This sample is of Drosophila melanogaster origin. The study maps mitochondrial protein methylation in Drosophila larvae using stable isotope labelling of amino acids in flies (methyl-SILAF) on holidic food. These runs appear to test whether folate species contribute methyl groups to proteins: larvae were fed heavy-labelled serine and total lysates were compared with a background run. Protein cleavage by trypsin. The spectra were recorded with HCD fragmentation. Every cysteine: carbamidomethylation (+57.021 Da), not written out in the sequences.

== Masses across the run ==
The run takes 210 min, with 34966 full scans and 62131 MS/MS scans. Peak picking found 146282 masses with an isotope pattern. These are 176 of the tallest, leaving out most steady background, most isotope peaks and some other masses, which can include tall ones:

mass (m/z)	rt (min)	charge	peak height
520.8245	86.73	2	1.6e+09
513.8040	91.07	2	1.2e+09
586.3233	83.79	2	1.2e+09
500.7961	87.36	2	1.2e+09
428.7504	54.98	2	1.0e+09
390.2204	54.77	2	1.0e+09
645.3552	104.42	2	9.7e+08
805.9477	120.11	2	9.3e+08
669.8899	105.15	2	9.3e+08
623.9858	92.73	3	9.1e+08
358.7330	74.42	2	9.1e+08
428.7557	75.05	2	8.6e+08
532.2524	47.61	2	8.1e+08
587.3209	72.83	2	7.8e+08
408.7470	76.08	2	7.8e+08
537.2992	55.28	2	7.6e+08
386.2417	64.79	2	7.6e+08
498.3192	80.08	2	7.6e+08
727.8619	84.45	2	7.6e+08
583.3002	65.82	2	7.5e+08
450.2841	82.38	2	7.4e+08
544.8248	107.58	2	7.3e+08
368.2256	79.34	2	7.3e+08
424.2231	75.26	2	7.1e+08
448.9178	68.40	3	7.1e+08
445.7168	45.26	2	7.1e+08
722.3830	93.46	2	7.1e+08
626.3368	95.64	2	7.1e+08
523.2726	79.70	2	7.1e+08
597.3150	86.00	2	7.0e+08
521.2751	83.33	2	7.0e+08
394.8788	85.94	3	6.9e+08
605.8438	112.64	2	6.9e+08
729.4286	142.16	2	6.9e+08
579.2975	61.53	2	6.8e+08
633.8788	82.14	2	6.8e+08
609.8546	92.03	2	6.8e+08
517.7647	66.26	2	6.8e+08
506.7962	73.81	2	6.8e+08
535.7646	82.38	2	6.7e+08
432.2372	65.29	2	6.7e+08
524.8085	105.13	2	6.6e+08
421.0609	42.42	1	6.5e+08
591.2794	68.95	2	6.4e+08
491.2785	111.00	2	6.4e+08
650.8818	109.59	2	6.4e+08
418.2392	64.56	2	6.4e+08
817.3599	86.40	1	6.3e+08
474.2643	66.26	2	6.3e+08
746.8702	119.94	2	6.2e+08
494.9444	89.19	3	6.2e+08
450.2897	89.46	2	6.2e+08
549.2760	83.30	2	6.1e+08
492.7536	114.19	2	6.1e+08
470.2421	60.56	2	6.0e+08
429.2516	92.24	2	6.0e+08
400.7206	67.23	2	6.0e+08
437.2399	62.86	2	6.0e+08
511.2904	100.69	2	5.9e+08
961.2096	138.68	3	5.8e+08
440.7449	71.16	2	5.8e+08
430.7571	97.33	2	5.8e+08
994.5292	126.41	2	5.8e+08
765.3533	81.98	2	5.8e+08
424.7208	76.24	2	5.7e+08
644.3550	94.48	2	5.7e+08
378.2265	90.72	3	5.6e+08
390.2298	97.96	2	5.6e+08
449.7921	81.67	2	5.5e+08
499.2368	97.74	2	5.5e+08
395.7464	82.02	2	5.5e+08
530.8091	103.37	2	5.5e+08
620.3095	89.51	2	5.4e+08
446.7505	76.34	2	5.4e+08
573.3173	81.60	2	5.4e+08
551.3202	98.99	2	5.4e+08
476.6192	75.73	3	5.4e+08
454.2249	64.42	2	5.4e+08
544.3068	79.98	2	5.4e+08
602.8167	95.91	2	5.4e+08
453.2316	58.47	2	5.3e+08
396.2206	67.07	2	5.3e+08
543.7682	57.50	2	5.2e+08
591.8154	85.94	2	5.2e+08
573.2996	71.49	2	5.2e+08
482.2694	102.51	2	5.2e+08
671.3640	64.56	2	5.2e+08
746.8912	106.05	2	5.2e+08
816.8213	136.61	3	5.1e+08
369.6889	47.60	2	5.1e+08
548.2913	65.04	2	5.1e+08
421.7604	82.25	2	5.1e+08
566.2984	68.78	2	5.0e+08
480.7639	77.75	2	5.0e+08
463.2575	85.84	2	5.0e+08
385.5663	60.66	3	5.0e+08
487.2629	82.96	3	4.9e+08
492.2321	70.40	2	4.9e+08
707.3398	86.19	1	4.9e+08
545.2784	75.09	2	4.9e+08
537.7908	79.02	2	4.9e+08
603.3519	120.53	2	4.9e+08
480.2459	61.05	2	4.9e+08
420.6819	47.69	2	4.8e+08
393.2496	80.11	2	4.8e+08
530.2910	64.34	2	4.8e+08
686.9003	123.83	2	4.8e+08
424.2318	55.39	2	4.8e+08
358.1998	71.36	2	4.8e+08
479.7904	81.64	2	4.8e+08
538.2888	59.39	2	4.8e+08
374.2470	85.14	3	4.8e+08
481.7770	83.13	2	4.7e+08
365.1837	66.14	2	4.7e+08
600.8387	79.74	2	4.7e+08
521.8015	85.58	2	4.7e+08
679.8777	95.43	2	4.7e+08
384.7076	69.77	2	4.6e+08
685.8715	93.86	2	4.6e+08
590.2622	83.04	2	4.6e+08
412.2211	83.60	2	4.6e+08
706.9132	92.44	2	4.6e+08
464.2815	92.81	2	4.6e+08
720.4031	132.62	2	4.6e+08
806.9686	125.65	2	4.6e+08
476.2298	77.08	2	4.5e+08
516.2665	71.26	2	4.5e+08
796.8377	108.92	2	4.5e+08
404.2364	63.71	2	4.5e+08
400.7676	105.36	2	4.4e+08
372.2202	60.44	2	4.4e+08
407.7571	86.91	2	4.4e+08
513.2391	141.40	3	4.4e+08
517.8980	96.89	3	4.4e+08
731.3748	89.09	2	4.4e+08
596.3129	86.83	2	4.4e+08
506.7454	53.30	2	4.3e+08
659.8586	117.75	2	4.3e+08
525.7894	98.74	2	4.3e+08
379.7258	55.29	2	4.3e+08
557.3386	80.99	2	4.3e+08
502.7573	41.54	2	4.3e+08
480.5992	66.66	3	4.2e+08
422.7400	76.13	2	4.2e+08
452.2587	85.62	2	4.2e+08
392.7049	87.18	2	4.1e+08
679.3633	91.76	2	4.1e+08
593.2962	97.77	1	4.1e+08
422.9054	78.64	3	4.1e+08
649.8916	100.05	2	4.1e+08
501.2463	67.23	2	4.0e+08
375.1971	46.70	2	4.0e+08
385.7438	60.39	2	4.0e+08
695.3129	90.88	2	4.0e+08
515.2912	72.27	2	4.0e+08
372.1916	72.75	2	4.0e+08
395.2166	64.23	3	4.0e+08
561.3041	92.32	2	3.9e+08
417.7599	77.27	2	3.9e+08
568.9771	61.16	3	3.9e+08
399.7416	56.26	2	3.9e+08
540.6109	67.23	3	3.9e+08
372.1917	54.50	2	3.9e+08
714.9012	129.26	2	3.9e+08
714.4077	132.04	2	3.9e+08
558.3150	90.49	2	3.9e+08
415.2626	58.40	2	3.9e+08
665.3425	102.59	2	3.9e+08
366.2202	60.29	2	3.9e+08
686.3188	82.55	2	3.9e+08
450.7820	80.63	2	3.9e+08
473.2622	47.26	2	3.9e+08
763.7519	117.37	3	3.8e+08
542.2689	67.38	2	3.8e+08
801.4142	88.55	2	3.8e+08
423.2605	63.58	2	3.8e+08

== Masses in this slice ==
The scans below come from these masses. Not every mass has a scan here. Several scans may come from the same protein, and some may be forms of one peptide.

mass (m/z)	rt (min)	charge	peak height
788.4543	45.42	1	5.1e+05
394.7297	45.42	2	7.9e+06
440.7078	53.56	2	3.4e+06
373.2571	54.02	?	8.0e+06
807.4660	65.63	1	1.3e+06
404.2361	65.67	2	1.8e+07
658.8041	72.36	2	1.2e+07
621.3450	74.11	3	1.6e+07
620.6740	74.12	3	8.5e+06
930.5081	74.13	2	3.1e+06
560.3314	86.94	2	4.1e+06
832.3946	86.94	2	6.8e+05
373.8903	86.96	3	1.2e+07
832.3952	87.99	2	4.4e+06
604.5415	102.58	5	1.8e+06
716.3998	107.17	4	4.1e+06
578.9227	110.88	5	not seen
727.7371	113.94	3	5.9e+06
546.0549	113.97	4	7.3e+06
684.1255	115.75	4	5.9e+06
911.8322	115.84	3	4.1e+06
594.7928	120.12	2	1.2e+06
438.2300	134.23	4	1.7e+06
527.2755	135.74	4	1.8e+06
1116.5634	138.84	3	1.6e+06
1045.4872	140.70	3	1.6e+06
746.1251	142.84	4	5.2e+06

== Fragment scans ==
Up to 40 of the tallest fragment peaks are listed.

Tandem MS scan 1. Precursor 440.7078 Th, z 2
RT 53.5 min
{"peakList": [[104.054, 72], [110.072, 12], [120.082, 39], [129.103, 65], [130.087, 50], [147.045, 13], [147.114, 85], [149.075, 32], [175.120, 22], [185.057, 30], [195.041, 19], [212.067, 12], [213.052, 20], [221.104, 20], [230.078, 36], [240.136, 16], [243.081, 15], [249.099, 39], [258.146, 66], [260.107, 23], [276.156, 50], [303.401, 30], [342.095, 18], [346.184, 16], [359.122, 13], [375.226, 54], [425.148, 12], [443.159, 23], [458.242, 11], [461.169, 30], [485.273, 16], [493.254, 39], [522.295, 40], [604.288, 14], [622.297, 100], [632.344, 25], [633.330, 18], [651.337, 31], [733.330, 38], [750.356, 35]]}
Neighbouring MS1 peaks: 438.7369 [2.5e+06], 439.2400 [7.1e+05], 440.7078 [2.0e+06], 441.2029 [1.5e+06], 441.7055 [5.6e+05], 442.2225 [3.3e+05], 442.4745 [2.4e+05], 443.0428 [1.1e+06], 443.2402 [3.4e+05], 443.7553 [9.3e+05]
Ion assignments:
  147.11 y1
  276.16 y2
  375.23 y3
  522.30 y4
  651.34 y5
  230.08 b2
  359.12 b3
  129.10 y1-H2O
  130.09 y1-NH3
  258.15 y2-H2O
  633.33 y5-H2O
  212.07 b2-H2O
  213.05 b2-NH3
  342.10 b3-NH3
  120.08 imm(F)
Rank 1: DNEFVEK (99%)

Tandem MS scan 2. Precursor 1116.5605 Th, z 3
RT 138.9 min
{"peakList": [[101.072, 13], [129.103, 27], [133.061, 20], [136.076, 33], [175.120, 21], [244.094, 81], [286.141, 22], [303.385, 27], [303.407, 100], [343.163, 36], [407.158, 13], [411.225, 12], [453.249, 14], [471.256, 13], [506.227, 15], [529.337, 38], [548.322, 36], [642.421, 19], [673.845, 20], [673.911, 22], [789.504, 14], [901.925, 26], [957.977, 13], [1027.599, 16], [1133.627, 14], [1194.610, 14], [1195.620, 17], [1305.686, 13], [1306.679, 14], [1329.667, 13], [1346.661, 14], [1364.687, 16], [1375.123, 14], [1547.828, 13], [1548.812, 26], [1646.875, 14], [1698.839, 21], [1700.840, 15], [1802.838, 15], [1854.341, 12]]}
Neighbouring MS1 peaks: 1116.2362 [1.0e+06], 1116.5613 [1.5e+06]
Ion assignments: -
Rank 1: unassigned

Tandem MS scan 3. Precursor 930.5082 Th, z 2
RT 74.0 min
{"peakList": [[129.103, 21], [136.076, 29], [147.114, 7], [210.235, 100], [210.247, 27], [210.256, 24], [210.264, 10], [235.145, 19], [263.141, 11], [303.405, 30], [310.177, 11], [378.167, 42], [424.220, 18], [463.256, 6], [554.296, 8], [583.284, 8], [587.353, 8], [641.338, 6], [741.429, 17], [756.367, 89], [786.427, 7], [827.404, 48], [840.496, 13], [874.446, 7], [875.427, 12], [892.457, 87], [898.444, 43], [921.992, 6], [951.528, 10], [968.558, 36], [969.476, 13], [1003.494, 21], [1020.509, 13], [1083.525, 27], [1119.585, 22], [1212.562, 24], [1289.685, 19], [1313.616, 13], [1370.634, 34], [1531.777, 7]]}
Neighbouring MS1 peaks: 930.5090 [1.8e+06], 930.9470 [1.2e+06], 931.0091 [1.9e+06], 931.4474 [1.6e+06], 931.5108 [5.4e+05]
Ion assignments:
  147.11 y1
  310.18 y2
  424.22 y3
  892.46 y8
  1020.51 y9
  1119.59 y10
  1289.69 y12
  1531.78 y14
  741.43 b7
  840.50 b8
  968.56 b9
  129.10 y1-H2O
  874.45 y8-H2O
  875.43 y8-NH3
  1003.49 y9-NH3
  554.30 b5-NH3
  951.53 b9-NH3
  921.99 p-NH3^2
  583.28 internal PGSNLN
  136.08 imm(Y)
Rank 1: KTVNQGIVQPGSNLNYK (99%)

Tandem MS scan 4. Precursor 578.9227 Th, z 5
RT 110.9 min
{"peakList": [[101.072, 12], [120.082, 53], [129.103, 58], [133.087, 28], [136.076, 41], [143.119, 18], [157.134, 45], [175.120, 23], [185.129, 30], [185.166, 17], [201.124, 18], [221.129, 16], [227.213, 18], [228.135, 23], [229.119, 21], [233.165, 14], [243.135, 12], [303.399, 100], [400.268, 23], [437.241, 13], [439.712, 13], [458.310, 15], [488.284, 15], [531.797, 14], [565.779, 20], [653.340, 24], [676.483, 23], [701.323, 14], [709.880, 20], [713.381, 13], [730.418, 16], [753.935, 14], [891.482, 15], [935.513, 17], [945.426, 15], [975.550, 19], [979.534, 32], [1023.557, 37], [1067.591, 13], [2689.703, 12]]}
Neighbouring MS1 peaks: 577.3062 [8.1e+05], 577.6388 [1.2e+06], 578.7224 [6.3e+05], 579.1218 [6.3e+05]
Ion assignments:
  175.12 y1
  400.27 y3
  975.55 y8
  488.28 y8^2
  531.80 y9^2
  653.34 y11^2
  709.88 y12^2
  185.13 b2
  157.13 a2
  101.07 imm(Q)
  136.08 imm(Y)
Rank 1: ALNTELKPVYLEVINESPQHNVPKR as its M+2 isotope (85%)

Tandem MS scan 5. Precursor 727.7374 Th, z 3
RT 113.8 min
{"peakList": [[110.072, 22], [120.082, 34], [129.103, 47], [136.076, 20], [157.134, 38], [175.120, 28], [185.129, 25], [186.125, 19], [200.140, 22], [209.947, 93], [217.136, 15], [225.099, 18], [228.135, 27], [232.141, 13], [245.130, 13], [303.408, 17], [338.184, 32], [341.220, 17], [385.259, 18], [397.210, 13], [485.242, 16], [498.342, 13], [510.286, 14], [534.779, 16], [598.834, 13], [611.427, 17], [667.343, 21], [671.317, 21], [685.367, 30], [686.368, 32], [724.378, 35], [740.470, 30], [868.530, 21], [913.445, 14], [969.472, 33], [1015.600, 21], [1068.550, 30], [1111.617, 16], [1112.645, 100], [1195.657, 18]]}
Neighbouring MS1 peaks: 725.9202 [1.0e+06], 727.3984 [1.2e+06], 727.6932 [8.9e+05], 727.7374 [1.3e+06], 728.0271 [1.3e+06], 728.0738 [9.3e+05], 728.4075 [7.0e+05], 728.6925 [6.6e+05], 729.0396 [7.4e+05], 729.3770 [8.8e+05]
Ion assignments:
  175.12 y1
  385.26 y3
  498.34 y4
  611.43 y5
  740.47 y6
  868.53 y7
  1015.60 y8
  1112.65 y9
  510.29 b5
  969.47 b9
  485.24 b9^2
  1068.55 b10
  534.78 b10^2
  120.08 imm(F)
Rank 1: GRAPQSEKDVPFQEILPLR as its M+1 isotope (99%)

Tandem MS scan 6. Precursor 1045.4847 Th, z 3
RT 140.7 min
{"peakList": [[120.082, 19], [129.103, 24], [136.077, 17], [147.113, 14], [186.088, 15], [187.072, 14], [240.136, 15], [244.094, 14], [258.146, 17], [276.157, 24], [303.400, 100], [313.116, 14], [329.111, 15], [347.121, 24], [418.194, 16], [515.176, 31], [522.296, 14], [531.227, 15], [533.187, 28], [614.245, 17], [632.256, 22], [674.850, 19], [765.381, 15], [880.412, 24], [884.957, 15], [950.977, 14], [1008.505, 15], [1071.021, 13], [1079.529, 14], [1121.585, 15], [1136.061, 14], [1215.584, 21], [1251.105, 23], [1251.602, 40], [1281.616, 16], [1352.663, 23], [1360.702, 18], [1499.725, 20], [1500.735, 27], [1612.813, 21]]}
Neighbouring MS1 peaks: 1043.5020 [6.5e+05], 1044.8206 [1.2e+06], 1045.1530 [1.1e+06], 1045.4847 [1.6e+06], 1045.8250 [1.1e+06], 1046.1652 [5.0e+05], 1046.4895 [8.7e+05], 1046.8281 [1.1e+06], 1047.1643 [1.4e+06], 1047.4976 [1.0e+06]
Ion assignments:
  147.11 y1
  276.16 y2
  522.30 y4
  765.38 y6
  880.41 y7
  1008.51 y8
  1121.59 y9
  1281.62 y10
  1352.66 y11
  1499.73 y12
  1612.81 y13
  884.96 y15^2
  1079.53 y18^2
  1136.06 y19^2
  1251.60 y21^2
  187.07 b2
  533.19 b6
  632.26 b7
  129.10 y1-H2O
  258.15 y2-H2O
  313.12 b4-H2O
  515.18 b6-H2O
  614.25 b7-H2O
  244.09 internal NE
  347.12 internal DSGS
  120.08 imm(F)
  1500.74 y12 iso1
Rank 1: ADSGSDVACLQ[Deamidated]EMGVLFACLKDNEFVEK as its M+1 isotope (50%); alternatively ADSGSDVACLQEMGVLFACLKDNEFVEK as its M+2 isotope (35%)
The 1 Da shift has two readings: isotope or deamidation.

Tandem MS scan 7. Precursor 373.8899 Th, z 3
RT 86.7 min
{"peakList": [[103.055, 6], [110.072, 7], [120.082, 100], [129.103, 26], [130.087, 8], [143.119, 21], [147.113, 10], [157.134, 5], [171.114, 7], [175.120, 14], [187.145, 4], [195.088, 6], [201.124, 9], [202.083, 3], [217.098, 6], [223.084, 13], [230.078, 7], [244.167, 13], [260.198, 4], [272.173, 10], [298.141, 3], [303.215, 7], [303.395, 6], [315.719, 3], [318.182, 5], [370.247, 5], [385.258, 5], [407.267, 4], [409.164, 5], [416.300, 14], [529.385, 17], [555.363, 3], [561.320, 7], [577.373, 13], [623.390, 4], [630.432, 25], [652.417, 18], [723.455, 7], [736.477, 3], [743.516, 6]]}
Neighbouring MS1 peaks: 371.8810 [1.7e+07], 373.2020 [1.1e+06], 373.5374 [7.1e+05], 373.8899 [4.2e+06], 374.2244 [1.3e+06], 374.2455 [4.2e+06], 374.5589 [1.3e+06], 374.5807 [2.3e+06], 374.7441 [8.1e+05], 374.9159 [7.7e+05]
Ion assignments:
  175.12 y1
  303.22 y2
  416.30 y3
  529.39 y4
  630.43 y5
  315.72 y5^2
  743.52 y6
  202.08 internal ND-CO
  230.08 internal ND
  120.08 imm(F)
Rank 1: FNDLTLIKR (99%)
Apparently also in the isolation window: VGIKAPGIIPR (3+, m/z 374.25): y2 272.17, y3 385.26, y5 555.36, b7 623.39, y6 652.42, y7 723.46, b8 736.48

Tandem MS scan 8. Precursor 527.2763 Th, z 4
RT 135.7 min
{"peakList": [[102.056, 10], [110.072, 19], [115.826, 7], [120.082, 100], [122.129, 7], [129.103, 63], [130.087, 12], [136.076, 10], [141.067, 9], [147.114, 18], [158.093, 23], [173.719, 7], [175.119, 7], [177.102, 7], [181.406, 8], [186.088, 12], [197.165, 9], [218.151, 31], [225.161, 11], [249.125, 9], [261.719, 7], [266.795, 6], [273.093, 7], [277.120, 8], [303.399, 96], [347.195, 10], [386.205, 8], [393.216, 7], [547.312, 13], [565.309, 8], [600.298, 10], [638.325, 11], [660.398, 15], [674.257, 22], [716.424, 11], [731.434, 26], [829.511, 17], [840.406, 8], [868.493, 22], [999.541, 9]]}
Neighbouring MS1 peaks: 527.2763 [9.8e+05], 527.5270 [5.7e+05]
Ion assignments:
  147.11 y1
  218.15 y2
  347.20 y3
  547.31 y5
  660.40 y6
  731.43 y7
  868.49 y8
  999.54 y9
  638.33 y11^2
  840.41 y15^2
  186.09 b2
  129.10 y1-H2O
  130.09 y1-NH3
  158.09 a2
  249.13 internal FE-CO
  277.12 internal FE
  386.21 internal KEAG
  102.06 imm(E)
  110.07 imm(H)
  120.08 imm(F)
Rank 1: NALKEAGFEFMHALSIEAK (99%)

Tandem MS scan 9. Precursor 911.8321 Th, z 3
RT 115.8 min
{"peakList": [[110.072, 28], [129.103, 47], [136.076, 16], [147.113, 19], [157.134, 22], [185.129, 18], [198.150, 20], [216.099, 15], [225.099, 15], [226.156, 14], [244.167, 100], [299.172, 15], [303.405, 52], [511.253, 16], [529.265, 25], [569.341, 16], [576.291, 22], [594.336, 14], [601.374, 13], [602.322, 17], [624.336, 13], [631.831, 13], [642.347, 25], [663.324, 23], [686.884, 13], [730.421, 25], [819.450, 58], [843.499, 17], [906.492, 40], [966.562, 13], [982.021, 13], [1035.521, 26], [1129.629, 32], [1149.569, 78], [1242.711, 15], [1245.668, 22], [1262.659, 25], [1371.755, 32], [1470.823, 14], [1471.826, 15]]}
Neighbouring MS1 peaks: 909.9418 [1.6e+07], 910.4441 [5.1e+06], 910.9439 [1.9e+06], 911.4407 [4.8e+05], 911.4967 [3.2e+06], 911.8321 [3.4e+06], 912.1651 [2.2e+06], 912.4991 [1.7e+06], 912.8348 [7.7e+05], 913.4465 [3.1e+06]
Ion assignments:
  147.11 y1
  244.17 y2
  594.34 y5
  819.45 y7
  906.49 y8
  1035.52 y9
  1149.57 y10
  1262.66 y11
  631.83 y11^2
  982.02 y17^2
  185.13 b2
  299.17 b3
  529.27 b5
  642.35 b6
  966.56 b9
  1129.63 b10
  1242.71 b11
  1371.76 b12
  1470.82 b13
  129.10 y1-H2O
  226.16 y2-H2O
  511.25 b5-H2O
  624.34 b6-H2O
  157.13 a2
  216.10 internal NT
  576.29 internal PQHNV
  602.32 internal PVYLE
  110.07 imm(H)
  136.08 imm(Y)
  1471.83 b13 iso1
Rank 1: ALNTELKPVYLEVINESPQHNVPK as its M+1 isotope (99%)

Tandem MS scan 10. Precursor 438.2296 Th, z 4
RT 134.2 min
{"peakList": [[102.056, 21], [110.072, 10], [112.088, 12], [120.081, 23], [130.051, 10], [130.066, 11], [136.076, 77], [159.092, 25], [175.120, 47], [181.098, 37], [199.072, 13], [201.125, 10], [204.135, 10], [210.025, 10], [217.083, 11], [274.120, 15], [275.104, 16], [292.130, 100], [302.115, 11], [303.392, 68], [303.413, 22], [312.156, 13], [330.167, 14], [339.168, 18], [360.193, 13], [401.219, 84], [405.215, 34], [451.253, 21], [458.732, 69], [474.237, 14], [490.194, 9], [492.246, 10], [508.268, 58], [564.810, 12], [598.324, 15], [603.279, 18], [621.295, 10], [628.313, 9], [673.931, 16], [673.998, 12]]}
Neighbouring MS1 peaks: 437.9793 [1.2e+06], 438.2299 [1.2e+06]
Ion assignments: -
Rank 1: no confident match

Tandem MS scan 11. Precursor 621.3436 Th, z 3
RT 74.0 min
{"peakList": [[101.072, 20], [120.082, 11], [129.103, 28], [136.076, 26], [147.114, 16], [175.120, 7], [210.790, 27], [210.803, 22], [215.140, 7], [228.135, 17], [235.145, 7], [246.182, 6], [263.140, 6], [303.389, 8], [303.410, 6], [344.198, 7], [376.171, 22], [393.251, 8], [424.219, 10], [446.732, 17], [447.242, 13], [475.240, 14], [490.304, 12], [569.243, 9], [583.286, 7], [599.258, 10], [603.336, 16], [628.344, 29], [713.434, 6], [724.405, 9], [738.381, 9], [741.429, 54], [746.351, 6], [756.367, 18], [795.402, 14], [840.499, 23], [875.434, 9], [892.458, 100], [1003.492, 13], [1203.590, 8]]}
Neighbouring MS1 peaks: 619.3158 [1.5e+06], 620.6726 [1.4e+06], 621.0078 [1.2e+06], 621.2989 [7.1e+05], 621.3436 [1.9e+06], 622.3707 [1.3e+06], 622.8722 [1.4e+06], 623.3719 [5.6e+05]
Ion assignments:
  147.11 y1
  424.22 y3
  738.38 y6
  795.40 y7
  892.46 y8
  446.73 y8^2
  628.34 b6
  741.43 b7
  840.50 b8
  129.10 y1-H2O
  875.43 y8-NH3
  1003.49 y9-NH3
  724.41 b7-NH3
  713.43 a7
  228.14 internal VQ
  583.29 internal PGSNLN
  101.07 imm(Q)
  136.08 imm(Y)
Rank 1: KTVNQGIVQPGSNLNYK as its M+2 isotope (99%)

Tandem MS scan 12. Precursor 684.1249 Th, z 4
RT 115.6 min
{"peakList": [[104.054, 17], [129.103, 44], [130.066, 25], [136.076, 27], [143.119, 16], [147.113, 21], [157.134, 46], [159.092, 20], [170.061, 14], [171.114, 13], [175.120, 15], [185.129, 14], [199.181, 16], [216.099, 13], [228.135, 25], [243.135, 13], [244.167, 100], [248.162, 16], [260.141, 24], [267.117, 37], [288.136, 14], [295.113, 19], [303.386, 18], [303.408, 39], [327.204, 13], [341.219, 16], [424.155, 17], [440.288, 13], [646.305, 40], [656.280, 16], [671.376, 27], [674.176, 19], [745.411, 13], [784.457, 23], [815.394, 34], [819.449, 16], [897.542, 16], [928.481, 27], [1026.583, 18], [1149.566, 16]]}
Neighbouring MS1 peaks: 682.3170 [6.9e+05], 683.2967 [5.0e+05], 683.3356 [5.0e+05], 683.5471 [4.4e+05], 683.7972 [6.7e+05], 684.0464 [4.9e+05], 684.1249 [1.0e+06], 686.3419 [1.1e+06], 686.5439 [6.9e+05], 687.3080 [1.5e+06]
Ion assignments:
  147.11 y1
  244.17 y2
  819.45 y7
  1149.57 y10
  185.13 b2
  129.10 y1-H2O
  157.13 a2
  327.20 internal VIN
  136.08 imm(Y)
Rank 1: ALNTELKPVYLEVINESPQHNVPK as its M+1 isotope (60%)

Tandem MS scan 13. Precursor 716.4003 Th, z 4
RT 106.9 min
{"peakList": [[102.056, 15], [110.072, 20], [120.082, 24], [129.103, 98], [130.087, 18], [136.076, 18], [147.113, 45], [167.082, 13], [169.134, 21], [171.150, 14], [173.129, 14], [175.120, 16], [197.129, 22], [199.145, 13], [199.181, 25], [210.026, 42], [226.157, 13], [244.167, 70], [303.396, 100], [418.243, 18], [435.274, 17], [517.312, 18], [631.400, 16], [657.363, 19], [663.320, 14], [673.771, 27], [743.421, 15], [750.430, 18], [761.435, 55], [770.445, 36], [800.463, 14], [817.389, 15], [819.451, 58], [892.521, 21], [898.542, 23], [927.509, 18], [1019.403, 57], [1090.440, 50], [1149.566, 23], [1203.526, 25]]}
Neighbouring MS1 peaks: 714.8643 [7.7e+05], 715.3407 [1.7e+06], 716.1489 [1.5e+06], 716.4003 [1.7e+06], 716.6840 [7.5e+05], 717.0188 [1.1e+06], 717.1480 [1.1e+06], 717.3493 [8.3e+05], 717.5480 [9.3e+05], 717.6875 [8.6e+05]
Ion assignments:
  147.11 y1
  244.17 y2
  819.45 y7
  1149.57 y10
  657.36 b6
  770.45 b7
  898.54 b8
  750.43 b13^2
  129.10 y1-H2O
  130.09 y1-NH3
  226.16 y2-H2O
  102.06 imm(E)
  110.07 imm(H)
  136.08 imm(Y)
Rank 1: KALNTELKPVYLEVINESPQHNVPK as its M+2 isotope (90%)

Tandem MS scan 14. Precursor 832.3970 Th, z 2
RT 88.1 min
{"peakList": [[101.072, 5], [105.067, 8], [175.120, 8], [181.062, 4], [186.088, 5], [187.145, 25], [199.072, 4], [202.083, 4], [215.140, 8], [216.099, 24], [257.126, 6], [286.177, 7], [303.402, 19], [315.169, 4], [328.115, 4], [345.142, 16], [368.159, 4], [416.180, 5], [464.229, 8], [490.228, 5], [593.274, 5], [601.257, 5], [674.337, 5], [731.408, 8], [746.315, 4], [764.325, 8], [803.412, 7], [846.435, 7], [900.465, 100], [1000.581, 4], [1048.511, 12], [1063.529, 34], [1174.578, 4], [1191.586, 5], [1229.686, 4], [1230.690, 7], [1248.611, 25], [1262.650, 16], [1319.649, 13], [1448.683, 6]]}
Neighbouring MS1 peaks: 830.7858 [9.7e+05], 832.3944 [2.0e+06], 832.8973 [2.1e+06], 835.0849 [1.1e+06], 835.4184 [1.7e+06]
Ion assignments:
  175.12 y1
  464.23 y4
  593.27 y5
  803.41 y7
  900.47 y8
  1063.53 y9
  1191.59 y10
  1248.61 y11
  1319.65 y12
  1448.68 y13
  216.10 b2
  345.14 b3
  416.18 b4
  601.26 b6
  764.33 b7
  199.07 b2-NH3
  328.12 b3-NH3
  746.32 b7-H2O
  186.09 internal GQ
  257.13 internal AGQ
  101.07 imm(Q)
Rank 1: SQEAGQYPPIESAMR (99%)

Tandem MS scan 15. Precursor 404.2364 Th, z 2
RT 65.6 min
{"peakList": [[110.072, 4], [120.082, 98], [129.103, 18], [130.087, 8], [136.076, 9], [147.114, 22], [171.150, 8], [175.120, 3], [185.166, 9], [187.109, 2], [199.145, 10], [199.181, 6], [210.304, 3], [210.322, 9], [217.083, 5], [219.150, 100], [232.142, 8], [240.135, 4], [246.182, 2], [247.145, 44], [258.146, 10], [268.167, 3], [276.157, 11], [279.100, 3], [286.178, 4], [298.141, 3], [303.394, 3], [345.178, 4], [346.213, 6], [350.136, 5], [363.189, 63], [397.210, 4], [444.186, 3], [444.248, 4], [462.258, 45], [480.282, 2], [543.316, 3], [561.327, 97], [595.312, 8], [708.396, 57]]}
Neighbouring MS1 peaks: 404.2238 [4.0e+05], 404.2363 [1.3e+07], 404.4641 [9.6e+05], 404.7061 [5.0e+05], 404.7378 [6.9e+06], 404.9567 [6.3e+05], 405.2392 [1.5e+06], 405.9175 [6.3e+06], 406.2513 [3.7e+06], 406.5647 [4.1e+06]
Ion assignments:
  147.11 y1
  276.16 y2
  363.19 y3
  462.26 y4
  561.33 y5
  708.40 y6
  247.15 b2
  346.21 b3
  129.10 y1-H2O
  130.09 y1-NH3
  258.15 y2-H2O
  345.18 y3-H2O
  444.25 y4-H2O
  543.32 y5-H2O
  219.15 a2
  171.15 internal VV-CO
  187.11 internal VS
  199.15 internal VV
  217.08 internal SE
  268.17 internal VVS-H2O
  286.18 internal VVS
  120.08 imm(F)
Rank 1: VFVVSEK (99%)

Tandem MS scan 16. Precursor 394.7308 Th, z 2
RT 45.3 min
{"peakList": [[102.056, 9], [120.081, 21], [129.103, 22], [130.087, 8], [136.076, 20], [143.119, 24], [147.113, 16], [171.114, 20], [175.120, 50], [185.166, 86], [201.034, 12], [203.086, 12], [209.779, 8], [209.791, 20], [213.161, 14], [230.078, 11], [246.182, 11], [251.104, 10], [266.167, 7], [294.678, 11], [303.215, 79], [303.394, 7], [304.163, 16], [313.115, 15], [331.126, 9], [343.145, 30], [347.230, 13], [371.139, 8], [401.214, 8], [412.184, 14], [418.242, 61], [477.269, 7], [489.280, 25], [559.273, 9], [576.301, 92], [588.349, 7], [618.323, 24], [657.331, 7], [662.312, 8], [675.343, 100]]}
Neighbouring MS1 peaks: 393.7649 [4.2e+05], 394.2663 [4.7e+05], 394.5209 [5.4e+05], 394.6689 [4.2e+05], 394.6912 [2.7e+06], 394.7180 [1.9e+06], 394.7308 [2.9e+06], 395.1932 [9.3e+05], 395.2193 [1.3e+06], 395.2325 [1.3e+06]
Ion assignments:
  147.11 y1
  246.18 y2
  347.23 y3
  576.30 y5
  213.16 b2
  129.10 y1-H2O
  130.09 y1-NH3
  559.27 y5-NH3
  185.17 a2
  313.12 internal NDT-H2O
  331.13 internal NDT
Rank 1: LVNDTVK (95%)

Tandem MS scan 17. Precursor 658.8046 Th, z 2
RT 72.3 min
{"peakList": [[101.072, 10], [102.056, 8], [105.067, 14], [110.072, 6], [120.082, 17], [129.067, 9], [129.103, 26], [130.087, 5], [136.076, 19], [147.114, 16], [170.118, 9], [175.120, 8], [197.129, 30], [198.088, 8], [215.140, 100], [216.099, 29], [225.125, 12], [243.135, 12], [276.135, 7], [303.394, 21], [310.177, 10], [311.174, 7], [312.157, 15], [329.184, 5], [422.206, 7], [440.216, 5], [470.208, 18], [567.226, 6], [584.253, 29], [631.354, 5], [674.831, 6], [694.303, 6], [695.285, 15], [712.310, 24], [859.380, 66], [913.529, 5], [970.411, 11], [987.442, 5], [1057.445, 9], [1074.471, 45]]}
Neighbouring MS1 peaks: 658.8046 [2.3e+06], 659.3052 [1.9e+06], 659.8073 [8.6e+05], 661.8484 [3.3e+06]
Ion assignments:
  147.11 y1
  310.18 y2
  470.21 y3
  584.25 y4
  712.31 y5
  859.38 y6
  987.44 y7
  1074.47 y8
  243.14 b2
  129.10 y1-H2O
  130.09 y1-NH3
  567.23 y4-NH3
  695.29 y5-NH3
  970.41 y7-NH3
  1057.45 y8-NH3
  225.13 b2-H2O
  312.16 b3-H2O
  440.22 b4-H2O
  102.06 a1
  215.14 a2
  198.09 internal SQ-H2O
  216.10 internal SQ
  276.14 internal QF
  311.17 internal ISQ-H2O
  329.18 internal ISQ
  101.07 imm(Q)
  120.08 imm(F)
  136.08 imm(Y)
Rank 1: EISQFQNCYK (99%)

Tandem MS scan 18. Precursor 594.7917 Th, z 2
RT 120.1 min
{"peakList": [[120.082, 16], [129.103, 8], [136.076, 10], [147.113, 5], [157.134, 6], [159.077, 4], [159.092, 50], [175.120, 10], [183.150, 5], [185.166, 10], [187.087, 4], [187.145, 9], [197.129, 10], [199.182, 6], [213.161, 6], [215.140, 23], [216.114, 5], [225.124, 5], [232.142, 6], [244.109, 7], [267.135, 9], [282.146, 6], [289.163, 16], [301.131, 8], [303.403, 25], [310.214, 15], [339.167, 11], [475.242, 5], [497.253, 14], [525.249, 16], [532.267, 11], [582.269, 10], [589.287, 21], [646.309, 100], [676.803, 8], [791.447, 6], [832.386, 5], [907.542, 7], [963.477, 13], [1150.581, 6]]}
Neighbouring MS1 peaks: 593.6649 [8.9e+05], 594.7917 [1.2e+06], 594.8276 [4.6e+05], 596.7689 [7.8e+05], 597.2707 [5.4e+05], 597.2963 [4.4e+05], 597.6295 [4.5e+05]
Ion assignments:
  175.12 y1
  232.14 y2
  289.16 y3
  475.24 y4
  532.27 y5
  589.29 y6
  646.31 y7
  832.39 y8
  225.12 b2-NH3
  282.15 b3-NH3
  339.17 b4-NH3
  525.25 b5-NH3
  582.27 b6-NH3
  216.11 internal GW-CO
  244.11 internal GW
  301.13 internal GGW
  159.09 imm(W)
Rank 1: QLGGWGGGWGGR as its M+1 isotope (99%)

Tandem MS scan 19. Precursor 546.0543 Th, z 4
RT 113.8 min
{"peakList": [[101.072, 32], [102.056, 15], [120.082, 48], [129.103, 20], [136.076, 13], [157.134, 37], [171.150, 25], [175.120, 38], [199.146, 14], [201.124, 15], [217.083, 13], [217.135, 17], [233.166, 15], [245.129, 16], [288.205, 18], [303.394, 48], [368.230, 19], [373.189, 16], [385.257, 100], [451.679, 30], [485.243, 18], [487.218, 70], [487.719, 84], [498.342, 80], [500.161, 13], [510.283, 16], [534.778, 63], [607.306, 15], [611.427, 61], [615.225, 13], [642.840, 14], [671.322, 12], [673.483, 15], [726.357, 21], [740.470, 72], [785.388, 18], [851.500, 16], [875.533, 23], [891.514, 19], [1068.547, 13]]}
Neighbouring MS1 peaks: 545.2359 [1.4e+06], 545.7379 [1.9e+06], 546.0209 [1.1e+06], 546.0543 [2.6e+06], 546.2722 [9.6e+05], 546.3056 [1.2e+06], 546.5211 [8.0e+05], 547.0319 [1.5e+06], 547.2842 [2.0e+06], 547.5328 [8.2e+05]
Ion assignments:
  175.12 y1
  288.21 y2
  385.26 y3
  498.34 y4
  611.43 y5
  740.47 y6
  510.28 b5
  726.36 b7
  485.24 b9^2
  1068.55 b10
  534.78 b10^2
  785.39 b14^2
  368.23 y3-NH3
  851.50 y7-NH3
  217.08 internal SE
  217.14 internal PF-CO
  245.13 internal PF
  373.19 internal PFQ
  101.07 imm(Q)
  102.06 imm(E)
  120.08 imm(F)
Rank 1: GRAPQSEKDVPFQEILPLR as its M+1 isotope (99%)

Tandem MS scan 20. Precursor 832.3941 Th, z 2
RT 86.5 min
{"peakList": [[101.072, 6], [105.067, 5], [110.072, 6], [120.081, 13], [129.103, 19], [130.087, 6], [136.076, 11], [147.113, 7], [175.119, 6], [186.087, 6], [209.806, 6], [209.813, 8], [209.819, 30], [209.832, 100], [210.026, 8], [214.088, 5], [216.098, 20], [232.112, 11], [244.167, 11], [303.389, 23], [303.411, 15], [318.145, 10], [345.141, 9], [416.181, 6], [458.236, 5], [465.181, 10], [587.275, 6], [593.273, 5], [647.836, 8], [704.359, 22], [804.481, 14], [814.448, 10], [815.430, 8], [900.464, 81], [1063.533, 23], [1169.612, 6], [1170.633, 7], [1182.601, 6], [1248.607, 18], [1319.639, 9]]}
The same precursor as scan 14, but 2 min earlier. The peaks in common include that scan's b3, b4, y1, y5, y8, y9, y11 and y12.
Ion assignments:
  175.12 y1
  593.27 y5
  900.46 y8
  1063.53 y9
  1248.61 y11
  1319.64 y12
  216.10 b2
  345.14 b3
  416.18 b4
  101.07 imm(Q)
  136.08 imm(Y)
Rank 1: SQEAGQYPPIESAMR (99%)

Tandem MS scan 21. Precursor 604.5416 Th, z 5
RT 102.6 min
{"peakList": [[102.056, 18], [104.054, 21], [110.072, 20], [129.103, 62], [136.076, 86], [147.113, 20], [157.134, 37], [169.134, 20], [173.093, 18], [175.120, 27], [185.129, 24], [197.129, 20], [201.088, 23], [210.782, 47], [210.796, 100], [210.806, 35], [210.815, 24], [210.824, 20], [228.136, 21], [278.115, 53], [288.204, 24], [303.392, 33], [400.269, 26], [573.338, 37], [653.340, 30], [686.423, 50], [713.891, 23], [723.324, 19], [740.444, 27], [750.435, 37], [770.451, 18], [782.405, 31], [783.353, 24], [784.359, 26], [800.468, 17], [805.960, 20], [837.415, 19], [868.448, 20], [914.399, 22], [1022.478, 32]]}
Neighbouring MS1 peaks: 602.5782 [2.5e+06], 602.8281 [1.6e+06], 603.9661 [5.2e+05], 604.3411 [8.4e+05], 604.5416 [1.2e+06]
Ion assignments:
  175.12 y1
  400.27 y3
  750.44 y6
  653.34 y11^2
  770.45 b7
  102.06 imm(E)
  110.07 imm(H)
  136.08 imm(Y)
Rank 1: KALNTELKPVYLEVINESPQHNVPKR as its M+2 isotope (60%)

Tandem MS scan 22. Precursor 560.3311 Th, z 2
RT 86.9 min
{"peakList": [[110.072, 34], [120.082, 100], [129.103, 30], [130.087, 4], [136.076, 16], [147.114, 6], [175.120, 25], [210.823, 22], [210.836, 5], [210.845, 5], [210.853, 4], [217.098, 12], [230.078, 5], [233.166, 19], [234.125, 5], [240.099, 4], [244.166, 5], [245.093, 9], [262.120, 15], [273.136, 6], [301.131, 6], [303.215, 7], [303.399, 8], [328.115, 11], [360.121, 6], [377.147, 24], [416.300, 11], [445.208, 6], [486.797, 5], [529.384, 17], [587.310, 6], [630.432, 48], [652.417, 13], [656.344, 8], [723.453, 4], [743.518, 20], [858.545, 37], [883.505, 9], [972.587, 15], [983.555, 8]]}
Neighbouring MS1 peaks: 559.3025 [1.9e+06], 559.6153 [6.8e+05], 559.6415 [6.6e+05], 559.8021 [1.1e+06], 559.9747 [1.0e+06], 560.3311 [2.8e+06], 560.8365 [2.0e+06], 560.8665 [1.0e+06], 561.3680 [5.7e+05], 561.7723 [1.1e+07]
The same neutral mass as scan 7, at another charge and at about the same time. The peaks in common include that scan's y1, y2, y3, y4, y5 and y6.
Ion assignments:
  175.12 y1
  303.22 y2
  416.30 y3
  529.38 y4
  630.43 y5
  743.52 y6
  858.55 y7
  972.59 y8
  486.80 y8^2
  262.12 b2
  377.15 b3
  245.09 b2-NH3
  360.12 b3-NH3
  234.13 a2
  230.08 internal ND
  120.08 imm(F)
Rank 1: FNDLTLIKR (99%)

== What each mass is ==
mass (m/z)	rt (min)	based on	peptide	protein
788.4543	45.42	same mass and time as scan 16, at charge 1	LVNDTVK	BolA-like protein DDB_G0274169 (Q9VC53)
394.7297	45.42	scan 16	LVNDTVK	BolA-like protein DDB_G0274169 (Q9VC53)
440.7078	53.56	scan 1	DNEFVEK	IP05433p (Q9W114)
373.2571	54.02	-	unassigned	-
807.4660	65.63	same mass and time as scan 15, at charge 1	VFVVSEK	BolA-like protein DDB_G0274169 (Q9VC53)
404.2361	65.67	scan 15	VFVVSEK	BolA-like protein DDB_G0274169 (Q9VC53)
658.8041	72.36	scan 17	EISQFQNCYK	IP05433p (Q9W114)
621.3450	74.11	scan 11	KTVNQGIVQPGSNLNYK as its M+2 isotope	IP05433p (Q9W114)
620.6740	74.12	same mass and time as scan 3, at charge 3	KTVNQGIVQPGSNLNYK	IP05433p (Q9W114)
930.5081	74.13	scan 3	KTVNQGIVQPGSNLNYK	IP05433p (Q9W114)
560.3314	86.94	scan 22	FNDLTLIKR	BolA-like protein DDB_G0274169 (Q9VC53)
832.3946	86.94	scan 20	SQEAGQYPPIESAMR	BolA-like protein DDB_G0274169 (Q9VC53)
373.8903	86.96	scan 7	FNDLTLIKR	BolA-like protein DDB_G0274169 (Q9VC53)
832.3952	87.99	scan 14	SQEAGQYPPIESAMR	BolA-like protein DDB_G0274169 (Q9VC53)
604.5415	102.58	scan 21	KALNTELKPVYLEVINESPQHNVPKR as its M+2 isotope (uncertain)	BolA-like protein DDB_G0274169 (Q9VC53), if the peptide is right
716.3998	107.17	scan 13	KALNTELKPVYLEVINESPQHNVPK as its M+2 isotope	BolA-like protein DDB_G0274169 (Q9VC53)
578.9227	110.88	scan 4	ALNTELKPVYLEVINESPQHNVPKR as its M+2 isotope	BolA-like protein DDB_G0274169 (Q9VC53)
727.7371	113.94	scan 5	GRAPQSEKDVPFQEILPLR as its M+1 isotope	IP05433p (Q9W114)
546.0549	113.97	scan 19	GRAPQSEKDVPFQEILPLR as its M+1 isotope	IP05433p (Q9W114)
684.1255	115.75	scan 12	ALNTELKPVYLEVINESPQHNVPK as its M+1 isotope (uncertain)	BolA-like protein DDB_G0274169 (Q9VC53), if the peptide is right
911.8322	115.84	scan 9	ALNTELKPVYLEVINESPQHNVPK as its M+1 isotope	BolA-like protein DDB_G0274169 (Q9VC53)
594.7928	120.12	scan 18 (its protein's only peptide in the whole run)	QLGGWGGGWGGR as its M+1 isotope	GEO08372p1 (A1Z8H0) (rests on one peptide)
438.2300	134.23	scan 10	unassigned	-
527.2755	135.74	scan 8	NALKEAGFEFMHALSIEAK	BolA-like protein DDB_G0274169 (Q9VC53)
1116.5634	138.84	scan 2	unassigned	-
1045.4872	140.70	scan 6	ADSGSDVACLQ[Deamidated]EMGVLFACLKDNEFVEK as its M+1 isotope (uncertain)	IP05433p (Q9W114)
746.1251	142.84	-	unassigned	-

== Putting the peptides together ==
- Scans 1, 3, 5, 6, 11, 17 and 19: 5 peptides of IP05433p (Dmel\CG12848, Q9W114). These scans cover residues 12-30, 39-66, 71-80 and 91-107 of its 120 residues.
- Scans 4, 7, 8, 9, 13, 14, 15, 16, 20 and 22: 8 peptides of BolA-like protein DDB_G0274169 (CG13621, Q9VC53). These scans cover residues 37-77, 84-99 and 102-127 of its 150 residues. Scans 12 and 21 may belong here too.